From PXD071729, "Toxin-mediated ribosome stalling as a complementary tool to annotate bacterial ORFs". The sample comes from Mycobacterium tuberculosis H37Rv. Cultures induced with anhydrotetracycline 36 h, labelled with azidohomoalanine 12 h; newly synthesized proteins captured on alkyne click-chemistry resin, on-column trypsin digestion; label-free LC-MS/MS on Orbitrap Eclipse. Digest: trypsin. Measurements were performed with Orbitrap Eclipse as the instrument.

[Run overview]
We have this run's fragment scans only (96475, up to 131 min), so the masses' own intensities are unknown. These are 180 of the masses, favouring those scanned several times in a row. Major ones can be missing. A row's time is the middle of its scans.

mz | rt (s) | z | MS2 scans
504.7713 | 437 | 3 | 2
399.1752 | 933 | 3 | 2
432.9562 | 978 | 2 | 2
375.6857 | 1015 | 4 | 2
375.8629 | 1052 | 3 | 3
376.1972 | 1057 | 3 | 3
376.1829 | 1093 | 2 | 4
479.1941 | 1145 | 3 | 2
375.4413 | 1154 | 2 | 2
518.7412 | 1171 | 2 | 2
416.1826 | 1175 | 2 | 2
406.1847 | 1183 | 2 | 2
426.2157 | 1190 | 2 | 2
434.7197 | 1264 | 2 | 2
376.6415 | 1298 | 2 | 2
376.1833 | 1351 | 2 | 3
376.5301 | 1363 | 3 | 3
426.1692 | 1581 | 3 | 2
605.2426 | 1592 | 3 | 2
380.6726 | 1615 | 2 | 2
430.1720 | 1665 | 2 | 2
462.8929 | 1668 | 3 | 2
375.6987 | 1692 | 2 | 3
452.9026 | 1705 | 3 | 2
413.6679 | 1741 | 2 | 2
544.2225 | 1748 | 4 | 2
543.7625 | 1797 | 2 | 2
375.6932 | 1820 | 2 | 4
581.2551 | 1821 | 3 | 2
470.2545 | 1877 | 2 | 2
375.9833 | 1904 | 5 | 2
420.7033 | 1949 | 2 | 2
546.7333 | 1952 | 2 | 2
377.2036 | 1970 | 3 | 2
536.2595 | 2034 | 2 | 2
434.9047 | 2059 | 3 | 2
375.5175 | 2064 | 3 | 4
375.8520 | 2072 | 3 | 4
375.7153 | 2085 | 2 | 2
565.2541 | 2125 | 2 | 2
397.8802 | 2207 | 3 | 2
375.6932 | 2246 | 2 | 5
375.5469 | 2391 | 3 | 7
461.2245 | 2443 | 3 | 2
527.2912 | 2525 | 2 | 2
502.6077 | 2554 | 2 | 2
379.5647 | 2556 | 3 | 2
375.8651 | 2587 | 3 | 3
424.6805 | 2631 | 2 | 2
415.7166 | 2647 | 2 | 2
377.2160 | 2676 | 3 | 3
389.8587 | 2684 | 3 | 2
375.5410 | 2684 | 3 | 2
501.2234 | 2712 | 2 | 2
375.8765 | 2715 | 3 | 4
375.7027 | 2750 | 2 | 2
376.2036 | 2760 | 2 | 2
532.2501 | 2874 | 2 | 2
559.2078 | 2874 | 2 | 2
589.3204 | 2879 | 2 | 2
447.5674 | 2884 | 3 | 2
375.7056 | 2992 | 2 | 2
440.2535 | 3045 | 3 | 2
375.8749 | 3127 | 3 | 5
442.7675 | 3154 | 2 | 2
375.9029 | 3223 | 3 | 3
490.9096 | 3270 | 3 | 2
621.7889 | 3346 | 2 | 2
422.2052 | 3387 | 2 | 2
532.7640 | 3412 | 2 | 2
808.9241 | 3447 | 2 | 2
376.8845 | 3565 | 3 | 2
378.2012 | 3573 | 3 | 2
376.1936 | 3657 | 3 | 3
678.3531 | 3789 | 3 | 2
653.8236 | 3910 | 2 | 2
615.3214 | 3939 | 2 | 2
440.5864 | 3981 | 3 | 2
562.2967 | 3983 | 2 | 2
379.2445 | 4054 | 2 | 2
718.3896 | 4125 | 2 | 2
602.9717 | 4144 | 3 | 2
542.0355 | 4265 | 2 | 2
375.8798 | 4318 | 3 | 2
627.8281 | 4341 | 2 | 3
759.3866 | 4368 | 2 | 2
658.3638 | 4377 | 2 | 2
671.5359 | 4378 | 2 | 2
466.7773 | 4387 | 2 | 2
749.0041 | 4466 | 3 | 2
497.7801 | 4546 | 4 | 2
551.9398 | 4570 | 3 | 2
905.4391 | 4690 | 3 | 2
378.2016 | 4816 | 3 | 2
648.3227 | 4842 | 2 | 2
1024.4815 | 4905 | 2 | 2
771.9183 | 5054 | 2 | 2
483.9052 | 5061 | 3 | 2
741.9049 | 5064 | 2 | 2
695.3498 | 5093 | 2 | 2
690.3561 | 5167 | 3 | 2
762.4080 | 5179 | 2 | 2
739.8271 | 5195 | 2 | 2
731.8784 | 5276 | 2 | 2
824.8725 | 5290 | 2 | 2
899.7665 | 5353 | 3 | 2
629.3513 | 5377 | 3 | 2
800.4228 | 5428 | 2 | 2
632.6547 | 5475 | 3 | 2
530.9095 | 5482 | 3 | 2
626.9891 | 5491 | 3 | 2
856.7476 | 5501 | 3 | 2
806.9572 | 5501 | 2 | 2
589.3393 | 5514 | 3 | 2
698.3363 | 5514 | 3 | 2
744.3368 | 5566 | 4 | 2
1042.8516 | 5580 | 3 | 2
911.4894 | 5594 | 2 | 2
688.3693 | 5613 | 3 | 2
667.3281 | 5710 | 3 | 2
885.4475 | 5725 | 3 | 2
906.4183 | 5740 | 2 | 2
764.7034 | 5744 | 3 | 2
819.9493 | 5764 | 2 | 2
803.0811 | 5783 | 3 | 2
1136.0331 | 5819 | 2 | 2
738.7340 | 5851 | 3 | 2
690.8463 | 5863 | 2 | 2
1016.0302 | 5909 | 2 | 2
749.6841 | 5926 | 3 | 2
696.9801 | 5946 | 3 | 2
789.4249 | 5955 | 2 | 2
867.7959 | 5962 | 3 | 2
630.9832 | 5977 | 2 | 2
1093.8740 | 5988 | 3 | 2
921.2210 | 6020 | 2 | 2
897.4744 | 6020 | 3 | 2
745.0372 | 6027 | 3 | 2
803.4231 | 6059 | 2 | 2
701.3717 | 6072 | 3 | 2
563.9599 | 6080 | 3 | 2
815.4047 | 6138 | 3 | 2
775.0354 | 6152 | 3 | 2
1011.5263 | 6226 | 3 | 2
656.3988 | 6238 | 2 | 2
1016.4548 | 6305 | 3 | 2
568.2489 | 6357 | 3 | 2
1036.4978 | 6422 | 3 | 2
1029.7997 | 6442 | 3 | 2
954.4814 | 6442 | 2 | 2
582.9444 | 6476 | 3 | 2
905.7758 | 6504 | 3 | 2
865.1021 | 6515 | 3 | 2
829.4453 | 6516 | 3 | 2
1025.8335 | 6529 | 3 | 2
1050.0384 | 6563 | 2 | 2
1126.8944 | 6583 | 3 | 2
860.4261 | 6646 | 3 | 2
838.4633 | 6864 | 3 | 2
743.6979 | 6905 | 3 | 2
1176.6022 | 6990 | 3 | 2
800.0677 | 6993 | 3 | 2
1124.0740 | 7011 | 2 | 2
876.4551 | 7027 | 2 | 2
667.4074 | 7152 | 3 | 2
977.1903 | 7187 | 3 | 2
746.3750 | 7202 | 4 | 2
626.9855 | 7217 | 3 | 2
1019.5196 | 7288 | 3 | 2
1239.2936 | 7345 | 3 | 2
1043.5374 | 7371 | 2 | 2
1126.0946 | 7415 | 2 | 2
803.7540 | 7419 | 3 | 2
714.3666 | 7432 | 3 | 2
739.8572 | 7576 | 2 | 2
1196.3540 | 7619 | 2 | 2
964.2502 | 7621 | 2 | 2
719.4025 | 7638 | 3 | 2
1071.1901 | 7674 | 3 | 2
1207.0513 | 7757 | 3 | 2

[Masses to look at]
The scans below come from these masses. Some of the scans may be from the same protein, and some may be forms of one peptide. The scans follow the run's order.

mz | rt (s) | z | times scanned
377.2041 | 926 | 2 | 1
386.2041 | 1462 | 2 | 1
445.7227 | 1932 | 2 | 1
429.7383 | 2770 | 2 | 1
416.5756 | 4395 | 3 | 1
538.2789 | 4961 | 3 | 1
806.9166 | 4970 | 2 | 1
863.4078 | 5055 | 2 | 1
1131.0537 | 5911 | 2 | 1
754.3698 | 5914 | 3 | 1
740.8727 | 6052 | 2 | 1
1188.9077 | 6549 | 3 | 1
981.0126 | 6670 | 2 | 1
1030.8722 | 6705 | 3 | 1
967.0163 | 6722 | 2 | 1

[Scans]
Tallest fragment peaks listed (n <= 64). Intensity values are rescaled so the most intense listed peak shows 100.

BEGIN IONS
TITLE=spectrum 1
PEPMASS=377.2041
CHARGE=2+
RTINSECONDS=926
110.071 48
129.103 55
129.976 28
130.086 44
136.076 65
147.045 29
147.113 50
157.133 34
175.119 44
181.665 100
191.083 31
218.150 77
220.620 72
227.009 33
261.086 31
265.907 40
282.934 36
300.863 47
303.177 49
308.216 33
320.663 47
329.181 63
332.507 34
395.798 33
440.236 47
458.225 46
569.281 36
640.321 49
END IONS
Assignments:
y1: 175.119
y3: 303.177
y4: 440.236
y4^2: 220.620
y5: 569.281
y6: 640.321
y6^2: 320.663
a2: 157.133
H immonium: 110.071
Top hit: LAEHAGR - 0.99
Source protein: Putative succinate-semialdehyde dehydrogenase [NADP(+)] 2 (gabD2, P9WNX7)

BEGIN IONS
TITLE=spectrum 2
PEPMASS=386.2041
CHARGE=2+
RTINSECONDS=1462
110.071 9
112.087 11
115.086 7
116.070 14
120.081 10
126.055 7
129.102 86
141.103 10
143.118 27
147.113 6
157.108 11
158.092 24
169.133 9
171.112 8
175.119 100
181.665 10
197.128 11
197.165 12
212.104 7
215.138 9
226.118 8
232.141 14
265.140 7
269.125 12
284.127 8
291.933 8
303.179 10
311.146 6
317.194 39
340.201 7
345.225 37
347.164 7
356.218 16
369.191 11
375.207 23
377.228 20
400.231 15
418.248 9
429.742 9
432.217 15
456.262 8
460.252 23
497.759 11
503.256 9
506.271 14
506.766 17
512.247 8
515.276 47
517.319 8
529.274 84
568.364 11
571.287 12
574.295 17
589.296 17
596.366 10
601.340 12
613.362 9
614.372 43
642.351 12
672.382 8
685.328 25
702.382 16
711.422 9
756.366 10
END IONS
Assignments:
y1: 175.119
y3: 303.179
y4: 400.231
y5: 529.274
y5^2: 265.140
y6: 642.351
y1-H2O: 157.108
y1-NH3: 158.092
y5-NH3: 512.247
a2: 215.138
int(PGA): 226.118
int(EPG): 284.127
R-NH3 immonium: 112.087
Top hit: EIEPGAR - 0.95
Source protein: Probable conserved transmembrane protein (Rv2732c, O33237)

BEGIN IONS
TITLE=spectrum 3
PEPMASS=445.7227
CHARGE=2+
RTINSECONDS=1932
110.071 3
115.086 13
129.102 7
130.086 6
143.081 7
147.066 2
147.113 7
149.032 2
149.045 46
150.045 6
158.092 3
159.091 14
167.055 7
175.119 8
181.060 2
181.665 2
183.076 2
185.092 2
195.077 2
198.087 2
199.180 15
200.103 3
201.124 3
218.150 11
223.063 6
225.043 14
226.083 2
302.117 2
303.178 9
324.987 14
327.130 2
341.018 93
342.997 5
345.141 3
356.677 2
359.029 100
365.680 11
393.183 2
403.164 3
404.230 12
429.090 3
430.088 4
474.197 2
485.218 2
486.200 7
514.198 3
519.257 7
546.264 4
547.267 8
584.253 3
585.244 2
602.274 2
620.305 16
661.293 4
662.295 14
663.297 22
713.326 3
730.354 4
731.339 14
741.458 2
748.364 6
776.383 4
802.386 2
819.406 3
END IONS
Assignments:
y1: 147.113
y2: 218.150
y3: 404.230
y4: 519.257
y5: 620.305
y6: 748.364
y7: 819.406
b2: 143.081
y1-H2O: 129.102
y1-NH3: 130.086
y2-NH3: 201.124
y6-H2O: 730.354
y6-NH3: 731.339
y6-H2O^2: 365.680
a2: 115.086
int(QTD-H2O): 327.130
int(QTD): 345.141
int(TDW): 403.164
int(TDWA): 474.197
W immonium: 159.091
Top hit: AAQTDWAK - 0.99
Source protein: Putative succinate-semialdehyde dehydrogenase [NADP(+)] 2 (gabD2, P9WNX7)

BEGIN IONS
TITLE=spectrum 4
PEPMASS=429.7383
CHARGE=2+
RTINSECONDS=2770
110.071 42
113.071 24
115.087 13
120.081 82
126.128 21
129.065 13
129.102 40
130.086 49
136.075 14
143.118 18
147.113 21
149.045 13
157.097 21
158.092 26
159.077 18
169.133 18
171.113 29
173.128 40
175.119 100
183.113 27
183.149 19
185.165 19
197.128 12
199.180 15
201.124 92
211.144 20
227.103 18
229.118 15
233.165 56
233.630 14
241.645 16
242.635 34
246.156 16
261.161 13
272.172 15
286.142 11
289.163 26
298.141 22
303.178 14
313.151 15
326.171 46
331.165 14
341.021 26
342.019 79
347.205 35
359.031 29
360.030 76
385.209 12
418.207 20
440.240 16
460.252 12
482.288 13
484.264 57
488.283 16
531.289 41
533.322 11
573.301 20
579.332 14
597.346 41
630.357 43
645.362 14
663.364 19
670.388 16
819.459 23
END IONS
Assignments:
y1: 175.119
y2: 289.163
y3: 418.207
y4: 531.289
y5: 630.357
b2: 229.118
y1-NH3: 158.092
a2: 201.124
Top hit: DLVIENR - 0.95
Source protein: Putative succinate-semialdehyde dehydrogenase [NADP(+)] 2 (gabD2, P9WNX7)

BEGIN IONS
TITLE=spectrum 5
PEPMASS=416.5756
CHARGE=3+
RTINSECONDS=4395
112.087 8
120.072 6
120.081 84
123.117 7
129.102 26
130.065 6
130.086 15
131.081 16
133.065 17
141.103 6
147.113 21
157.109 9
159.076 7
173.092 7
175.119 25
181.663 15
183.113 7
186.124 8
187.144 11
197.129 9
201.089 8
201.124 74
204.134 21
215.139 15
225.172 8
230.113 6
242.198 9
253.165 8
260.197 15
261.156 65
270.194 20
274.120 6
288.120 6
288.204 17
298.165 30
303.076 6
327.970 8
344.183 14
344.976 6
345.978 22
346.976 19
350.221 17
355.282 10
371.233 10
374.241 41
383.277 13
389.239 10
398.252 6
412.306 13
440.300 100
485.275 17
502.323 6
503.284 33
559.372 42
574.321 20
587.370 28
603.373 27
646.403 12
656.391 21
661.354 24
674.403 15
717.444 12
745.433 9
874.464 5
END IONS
Assignments:
y1: 147.113
y2: 204.134
y3: 261.156
y3^2: 131.081
y4: 374.241
y5: 503.284
y6: 574.321
y7: 661.354
b2: 270.194
b3: 383.277
b4: 440.300
b5: 587.370
b6: 674.403
b7: 745.433
y1-H2O: 129.102
y1-NH3: 130.086
y2-H2O: 186.124
y5-H2O: 485.275
b2-NH3: 253.165
b6-H2O: 656.391
a2: 242.198
a3: 355.282
a4: 412.306
a5: 559.372
a6: 646.403
a7: 717.444
int(SA): 159.076
int(AE-CO): 173.092
int(AE): 201.089
int(SAE): 288.120
R-NH3 immonium: 112.087
F immonium: 120.081
Top hit: RLIGFSAELGGK - 0.99
Source protein: Putative succinate-semialdehyde dehydrogenase [NADP(+)] 2 (gabD2, P9WNX7)

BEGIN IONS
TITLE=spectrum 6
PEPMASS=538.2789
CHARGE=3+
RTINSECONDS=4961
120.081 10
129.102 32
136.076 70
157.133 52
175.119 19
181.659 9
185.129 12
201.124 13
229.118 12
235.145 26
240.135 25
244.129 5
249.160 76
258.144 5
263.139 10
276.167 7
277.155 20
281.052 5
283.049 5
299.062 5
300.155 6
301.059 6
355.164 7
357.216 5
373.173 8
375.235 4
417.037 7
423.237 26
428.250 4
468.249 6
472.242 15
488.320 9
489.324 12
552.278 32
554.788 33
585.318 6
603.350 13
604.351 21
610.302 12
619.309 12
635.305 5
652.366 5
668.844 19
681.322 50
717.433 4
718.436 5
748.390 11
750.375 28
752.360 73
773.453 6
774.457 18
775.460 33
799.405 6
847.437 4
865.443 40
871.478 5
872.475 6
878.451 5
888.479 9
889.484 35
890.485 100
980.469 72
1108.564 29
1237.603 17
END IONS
Assignments:
y1: 175.119
y2: 276.167
y3: 423.237
y4: 552.278
y5: 681.322
y6: 752.360
y7: 865.443
y8: 980.469
y9: 1108.564
y9^2: 554.788
y10: 1237.603
y10^2: 619.309
y11^2: 668.844
y12^2: 750.375
b2: 277.155
b6: 748.390
y7-H2O: 847.437
y10-H2O^2: 610.302
a2: 249.160
int(VE-CO): 201.124
int(VE): 229.118
int(YV-CO): 235.145
int(EK-H2O): 240.135
int(KD): 244.129
int(EK): 258.144
int(YV): 263.139
int(EKD-H2O): 355.164
int(VEK): 357.216
int(EKD): 373.173
int(KDIA): 428.250
int(VEKD): 472.242
F immonium: 120.081
Y immonium: 136.076
Top hit: IYVEKDIAEEFTR - 0.99
Source protein: Putative succinate-semialdehyde dehydrogenase [NADP(+)] 2 (gabD2, P9WNX7)
Probably co-isolated: ALDGLDLTVR (2+), giving b2 185.129, b3 300.155, y3 375.235, y4 488.320, y5 603.350, y7 773.453, y8 888.479

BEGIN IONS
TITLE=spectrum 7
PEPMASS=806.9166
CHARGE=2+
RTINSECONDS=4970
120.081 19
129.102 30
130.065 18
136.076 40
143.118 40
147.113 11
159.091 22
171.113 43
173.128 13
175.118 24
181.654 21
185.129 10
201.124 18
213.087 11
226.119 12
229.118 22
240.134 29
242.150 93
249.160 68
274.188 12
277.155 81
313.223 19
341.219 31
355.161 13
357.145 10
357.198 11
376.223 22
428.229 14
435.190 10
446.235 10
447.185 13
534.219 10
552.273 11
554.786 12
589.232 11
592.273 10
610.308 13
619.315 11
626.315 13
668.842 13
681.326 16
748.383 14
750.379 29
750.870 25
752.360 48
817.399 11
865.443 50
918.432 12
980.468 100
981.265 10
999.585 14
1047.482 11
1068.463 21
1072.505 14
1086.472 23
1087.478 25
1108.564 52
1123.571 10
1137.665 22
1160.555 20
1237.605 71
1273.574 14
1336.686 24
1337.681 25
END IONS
Same neutral mass as scan 6, at another charge and at about the same time. The peaks in common include scan 6's y7, y8, y9, y9^2, y10, y10^2, y11^2 and y12^2.
Assignments:
y1: 175.118
y4: 552.273
y5: 681.326
y6: 752.360
y7: 865.443
y8: 980.468
y9: 1108.564
y9^2: 554.786
y10: 1237.605
y10^2: 619.315
y11: 1336.686
y11^2: 668.842
y12^2: 750.379
b2: 277.155
b3: 376.223
b6: 748.383
b11: 1337.681
y10-H2O^2: 610.308
a2: 249.160
int(IA): 185.129
int(VE-CO): 201.124
int(VE): 229.118
F immonium: 120.081
Y immonium: 136.076
Top hit: IYVEKDIAEEFTR - 0.99
Source protein: Putative succinate-semialdehyde dehydrogenase [NADP(+)] 2 (gabD2, P9WNX7)

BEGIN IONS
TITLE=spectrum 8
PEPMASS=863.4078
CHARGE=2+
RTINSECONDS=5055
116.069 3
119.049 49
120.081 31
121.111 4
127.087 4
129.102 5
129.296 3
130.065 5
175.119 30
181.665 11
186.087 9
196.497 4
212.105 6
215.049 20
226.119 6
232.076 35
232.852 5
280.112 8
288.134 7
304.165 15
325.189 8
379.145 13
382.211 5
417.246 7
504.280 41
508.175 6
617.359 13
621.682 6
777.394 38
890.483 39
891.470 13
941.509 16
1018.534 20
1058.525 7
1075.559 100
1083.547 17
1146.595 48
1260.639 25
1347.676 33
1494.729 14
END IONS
Assignments:
y1: 175.119
y2: 304.165
y3: 417.246
y4: 504.280
y5: 617.359
y6: 777.394
y7: 890.483
y8: 1018.534
y9: 1075.559
y10: 1146.595
y11: 1260.639
y12: 1347.676
y13: 1494.729
b2: 232.076
b3: 379.145
y9-NH3: 1058.525
int(NA): 186.087
F immonium: 120.081
Top hit: AC[+57.0215]FSNAGQLC[+57.0215]ISIER - 0.99
Source protein: Putative succinate-semialdehyde dehydrogenase [NADP(+)] 2 (gabD2, P9WNX7)

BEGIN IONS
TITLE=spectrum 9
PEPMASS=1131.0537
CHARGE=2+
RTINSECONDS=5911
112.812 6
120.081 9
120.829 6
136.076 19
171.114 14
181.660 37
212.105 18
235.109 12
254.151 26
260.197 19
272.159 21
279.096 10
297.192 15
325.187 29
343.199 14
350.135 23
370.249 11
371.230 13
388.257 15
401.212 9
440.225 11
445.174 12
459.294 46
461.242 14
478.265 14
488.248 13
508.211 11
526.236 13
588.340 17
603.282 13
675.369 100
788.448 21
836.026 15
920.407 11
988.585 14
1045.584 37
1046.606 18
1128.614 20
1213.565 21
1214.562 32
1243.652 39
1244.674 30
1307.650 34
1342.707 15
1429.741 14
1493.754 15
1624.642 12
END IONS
Assignments:
y2: 260.197
y3: 388.257
y4: 459.294
y5: 588.340
y6: 675.369
y7: 788.448
y9: 988.585
y10: 1045.584
y12: 1307.650
y14: 1493.754
b2: 171.114
b3: 272.159
b4: 343.199
y3-H2O: 370.249
y3-NH3: 371.230
y12-CH4SO: 1243.652
b3-H2O: 254.151
b4-H2O: 325.187
b5-H2O: 488.248
b6-H2O: 603.282
int(AY): 235.109
int(YD): 279.096
int(AYD): 350.135
F immonium: 120.081
Y immonium: 136.076
Top hit: LGTAYDFSVDM[+15.9949]GSLISEAQLK - 0.99
Source protein: Putative succinate-semialdehyde dehydrogenase [NADP(+)] 2 (gabD2, P9WNX7)

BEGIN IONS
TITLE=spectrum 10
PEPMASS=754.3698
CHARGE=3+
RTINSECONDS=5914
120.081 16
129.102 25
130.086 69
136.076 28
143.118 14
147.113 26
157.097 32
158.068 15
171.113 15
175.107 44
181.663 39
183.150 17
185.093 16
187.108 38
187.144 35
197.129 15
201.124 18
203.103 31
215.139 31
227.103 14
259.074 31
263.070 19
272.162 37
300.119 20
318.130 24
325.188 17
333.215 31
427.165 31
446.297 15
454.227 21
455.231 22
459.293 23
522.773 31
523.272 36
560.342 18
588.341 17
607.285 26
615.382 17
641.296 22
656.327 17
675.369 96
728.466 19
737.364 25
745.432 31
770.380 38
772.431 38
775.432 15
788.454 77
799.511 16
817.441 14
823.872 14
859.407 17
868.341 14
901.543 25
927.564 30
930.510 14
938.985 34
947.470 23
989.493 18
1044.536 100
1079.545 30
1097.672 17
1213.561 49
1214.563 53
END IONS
The same neutral mass as scan 9, at another charge and at about the same time. The peaks in common include scan 9's b2, b3, y4, y5, y6 and y7.
Assignments:
y1: 147.113
y4: 459.293
y5: 588.341
y6: 675.369
y7: 788.454
y8: 901.543
b2: 171.113
b3: 272.162
y1-H2O: 129.102
y1-NH3: 130.086
b4-H2O: 325.188
a2: 143.118
F immonium: 120.081
Y immonium: 136.076
Top hit: LGTAYDFSVDM[+15.9949]GSLISEAQLK - 0.90
Source protein: Putative succinate-semialdehyde dehydrogenase [NADP(+)] 2 (gabD2, P9WNX7)

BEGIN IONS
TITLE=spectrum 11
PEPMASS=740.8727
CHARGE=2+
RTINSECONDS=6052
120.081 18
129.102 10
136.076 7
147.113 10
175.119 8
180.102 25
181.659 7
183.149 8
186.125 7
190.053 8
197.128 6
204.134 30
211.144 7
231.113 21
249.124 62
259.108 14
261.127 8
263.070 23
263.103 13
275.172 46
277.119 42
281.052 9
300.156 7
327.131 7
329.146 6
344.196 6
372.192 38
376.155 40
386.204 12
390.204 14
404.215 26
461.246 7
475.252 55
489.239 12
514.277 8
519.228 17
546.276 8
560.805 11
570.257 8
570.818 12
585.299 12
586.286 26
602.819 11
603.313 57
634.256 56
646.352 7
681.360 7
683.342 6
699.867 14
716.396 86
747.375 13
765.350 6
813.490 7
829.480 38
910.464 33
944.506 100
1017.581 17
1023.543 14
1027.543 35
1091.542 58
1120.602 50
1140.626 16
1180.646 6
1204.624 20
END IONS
Assignments:
y1: 147.113
y2: 204.134
y3: 275.172
y4: 404.215
y5: 475.252
y6: 603.313
y7: 716.396
y8: 829.480
y9: 944.506
y10: 1091.542
y10^2: 546.276
y11: 1204.624
y11^2: 602.819
b2: 277.119
b3: 390.204
b6: 765.350
y1-H2O: 129.102
y2-H2O: 186.125
y4-H2O: 386.204
y6-H2O: 585.299
y6-NH3: 586.286
y10-CH4SO: 1027.543
y10-CH4SO^2: 514.277
y11-CH4SO: 1140.626
y11-CH4SO^2: 570.818
b2-H2O: 259.108
b3-H2O: 372.192
b4-H2O: 519.228
b5-H2O: 634.256
a2: 249.124
int(LM[+15.9949]): 261.127
int(M[+15.9949]D): 263.070
int(QAE): 329.146
int(LM[+15.9949]D): 376.155
int(LM[+15.9949]DL): 489.239
F immonium: 120.081
Top hit: EFLM[+15.9949]DLLQAEAGK - 0.99
Source protein: Putative succinate-semialdehyde dehydrogenase [NADP(+)] 2 (gabD2, P9WNX7)
Probably co-isolated: FDVPLYTLAEASR (2+), giving y1 175.119, b2 263.103, y6 646.352, y8 910.464, y9 1023.543, y10 1120.602

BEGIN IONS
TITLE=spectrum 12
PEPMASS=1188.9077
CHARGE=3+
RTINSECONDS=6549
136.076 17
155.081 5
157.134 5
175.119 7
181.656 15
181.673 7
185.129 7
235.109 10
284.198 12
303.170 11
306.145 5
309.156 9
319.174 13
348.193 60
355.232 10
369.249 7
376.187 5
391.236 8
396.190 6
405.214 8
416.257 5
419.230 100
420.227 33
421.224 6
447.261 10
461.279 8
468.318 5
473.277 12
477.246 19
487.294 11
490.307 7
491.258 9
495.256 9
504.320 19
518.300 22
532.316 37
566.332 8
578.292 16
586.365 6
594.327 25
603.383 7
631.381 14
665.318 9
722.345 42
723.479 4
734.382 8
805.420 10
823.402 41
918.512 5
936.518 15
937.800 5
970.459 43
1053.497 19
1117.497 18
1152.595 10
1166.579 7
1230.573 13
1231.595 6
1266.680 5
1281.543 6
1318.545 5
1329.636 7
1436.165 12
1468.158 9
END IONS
Assignments:
y1: 175.119
y3: 319.174
y4: 420.227
y5: 491.258
y6: 578.292
y7: 665.318
y8: 722.345
y9: 823.402
y10: 970.459
y11: 1117.497
y12: 1230.573
b2: 185.129
b3: 348.193
b4: 419.230
b5: 532.316
b6: 631.381
y11-CH4SO: 1053.497
y12-CH4SO: 1166.579
a2: 157.134
a4: 391.236
a5: 504.320
int(PG): 155.081
int(YA): 235.109
int(AIV): 284.198
int(FTG): 306.145
int(PGPG): 309.156
int(PGPGS): 396.190
int(YAIV): 447.261
int(LYAI): 461.279
int(PGPGSV): 495.256
Y immonium: 136.076
Top hit: ALYAIVPGPGSVVGTAITDNC[+57.0215]DYLM[+15.9949]FTGSSATGSR - 0.90
Source protein: Putative succinate-semialdehyde dehydrogenase [NADP(+)] 2 (gabD2, P9WNX7)

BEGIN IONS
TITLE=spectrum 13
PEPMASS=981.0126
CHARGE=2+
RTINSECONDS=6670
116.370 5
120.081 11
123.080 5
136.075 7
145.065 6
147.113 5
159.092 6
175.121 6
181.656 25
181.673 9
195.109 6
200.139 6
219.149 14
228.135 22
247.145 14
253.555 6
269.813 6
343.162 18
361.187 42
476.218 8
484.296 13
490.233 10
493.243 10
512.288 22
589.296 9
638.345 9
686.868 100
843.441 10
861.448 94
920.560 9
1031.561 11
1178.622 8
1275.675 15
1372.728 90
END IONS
Assignments:
y1: 147.113
y3: 493.243
y7: 861.448
y9: 1031.561
y10: 1178.622
y11: 1275.675
y11^2: 638.345
y12: 1372.728
y12^2: 686.868
b2: 247.145
b3: 361.187
b5: 589.296
y3-NH3: 476.218
y7-H2O: 843.441
a2: 219.149
int(NL-CO): 200.139
int(NL): 228.135
int(NLD): 343.162
int(FNLD): 490.233
int(PPFGI): 512.288
F immonium: 120.081
W immonium: 159.092
Top hit: VFNLDPPFGIPATVW[+31.9898]QK - 0.85
Source protein: Putative succinate-semialdehyde dehydrogenase [NADP(+)] 2 (gabD2, P9WNX7)

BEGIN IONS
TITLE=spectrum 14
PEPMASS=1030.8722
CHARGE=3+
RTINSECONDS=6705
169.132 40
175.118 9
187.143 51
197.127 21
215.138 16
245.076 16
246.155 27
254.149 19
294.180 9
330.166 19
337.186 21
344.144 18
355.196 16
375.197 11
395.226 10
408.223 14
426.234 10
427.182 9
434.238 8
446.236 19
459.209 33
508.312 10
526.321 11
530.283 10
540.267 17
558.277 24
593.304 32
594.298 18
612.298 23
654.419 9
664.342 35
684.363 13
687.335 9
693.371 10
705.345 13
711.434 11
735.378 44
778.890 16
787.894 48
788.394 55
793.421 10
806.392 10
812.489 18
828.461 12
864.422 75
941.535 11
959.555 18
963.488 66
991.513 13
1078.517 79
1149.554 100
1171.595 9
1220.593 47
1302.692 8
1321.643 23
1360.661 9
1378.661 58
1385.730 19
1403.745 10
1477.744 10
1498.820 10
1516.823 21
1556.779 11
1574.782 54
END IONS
Assignments:
y1: 175.118
y2: 246.155
y3: 375.197
y4: 446.236
y5: 593.304
y6: 664.342
y7: 735.378
y8: 864.422
y9: 963.488
y10: 1078.517
y11: 1149.554
y12: 1220.593
y13: 1321.643
y14: 1378.661
y16: 1574.782
y16^2: 787.894
b2: 215.138
b3: 330.166
b4: 459.209
b5: 558.277
b6: 705.345
b7: 806.392
b9: 991.513
b12: 1302.692
b13: 1403.745
b14: 1516.823
y14-H2O: 1360.661
y16-H2O: 1556.779
y16-H2O^2: 778.890
b2-H2O: 197.127
b5-H2O: 540.267
b6-H2O: 687.335
b13-H2O: 1385.730
b13-H2O^2: 693.371
b14-H2O: 1498.820
a2: 187.143
a5: 530.283
int(DE): 245.076
int(PVG): 254.149
int(DEV): 344.144
int(PVGT): 355.196
int(PVGTA): 426.234
int(FTGK): 434.238
int(PLTTI): 526.321
y16^2 iso1: 788.394
Top hit: TIDEVFTGKPLTTIPVGTAADVEAAFAEAR - 0.99
Source protein: Putative succinate-semialdehyde dehydrogenase [NADP(+)] 2 (gabD2, P9WNX7)

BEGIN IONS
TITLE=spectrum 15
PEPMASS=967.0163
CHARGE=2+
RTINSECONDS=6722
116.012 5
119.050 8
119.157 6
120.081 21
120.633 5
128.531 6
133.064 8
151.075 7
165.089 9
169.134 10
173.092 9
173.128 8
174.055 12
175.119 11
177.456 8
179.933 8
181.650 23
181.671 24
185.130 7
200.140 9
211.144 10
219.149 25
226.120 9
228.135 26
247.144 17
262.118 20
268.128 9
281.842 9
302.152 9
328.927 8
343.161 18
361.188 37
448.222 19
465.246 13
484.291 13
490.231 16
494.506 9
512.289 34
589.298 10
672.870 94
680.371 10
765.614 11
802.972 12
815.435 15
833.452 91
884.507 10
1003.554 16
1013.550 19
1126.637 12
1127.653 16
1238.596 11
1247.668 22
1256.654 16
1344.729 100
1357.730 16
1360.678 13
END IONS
Assignments:
y3: 465.246
y7: 833.452
y9: 1003.554
y11: 1247.668
y12: 1344.729
y12^2: 672.870
b2: 247.144
b3: 361.188
b5: 589.298
y3-NH3: 448.222
y7-H2O: 815.435
a2: 219.149
int(AT): 173.092
int(NL-CO): 200.140
int(IP): 211.144
int(NL): 228.135
int(FN): 262.118
int(PFG): 302.152
int(NLD): 343.161
int(FNLD): 490.231
int(PPFGI): 512.289
F immonium: 120.081
Top hit: VFNLDPPFGIPATVW[+3.9949]QK - 0.40
Source protein: Putative succinate-semialdehyde dehydrogenase [NADP(+)] 2 (gabD2, P9WNX7), if the peptide is right

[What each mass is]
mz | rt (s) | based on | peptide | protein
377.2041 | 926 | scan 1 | LAEHAGR | gabD2
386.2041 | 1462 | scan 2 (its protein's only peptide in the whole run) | EIEPGAR | Probable conserved transmembrane protein (O33237) (rests on one peptide)
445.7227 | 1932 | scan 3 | AAQTDWAK | gabD2
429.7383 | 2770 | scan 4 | DLVIENR | gabD2
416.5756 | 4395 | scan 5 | RLIGFSAELGGK | gabD2
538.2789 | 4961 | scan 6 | IYVEKDIAEEFTR | gabD2
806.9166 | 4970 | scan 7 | IYVEKDIAEEFTR | gabD2
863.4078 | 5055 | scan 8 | AC[+57.0215]FSNAGQLC[+57.0215]ISIER | gabD2
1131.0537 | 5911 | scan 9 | LGTAYDFSVDM[+15.9949]GSLISEAQLK | gabD2
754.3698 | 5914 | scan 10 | LGTAYDFSVDM[+15.9949]GSLISEAQLK | gabD2
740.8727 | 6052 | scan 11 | EFLM[+15.9949]DLLQAEAGK | gabD2
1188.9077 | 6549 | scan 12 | ALYAIVPGPGSVVGTAITDNC[+57.0215]DYLM[+15.9949]FTGSSATGSR | gabD2
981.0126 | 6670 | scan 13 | VFNLDPPFGIPATVW[+31.9898]QK | gabD2
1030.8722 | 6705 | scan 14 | TIDEVFTGKPLTTIPVGTAADVEAAFAEAR | gabD2
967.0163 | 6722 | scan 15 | VFNLDPPFGIPATVW[+3.9949]QK (only a guess) | gabD2, if the peptide is right

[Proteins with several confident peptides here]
- Scans 1, 3, 4, 5, 6, 7, 8, 9, 10, 11, 12, 13 and 14: 11 peptides of Putative succinate-semialdehyde dehydrogenase [NADP(+)] 2 (gabD2, P9WNX7). These scans cover residues 28-65, 80-99, 205-258, 279-306, 317-337 and 486-502 of its 518 residues. Scan 15 may belong here too.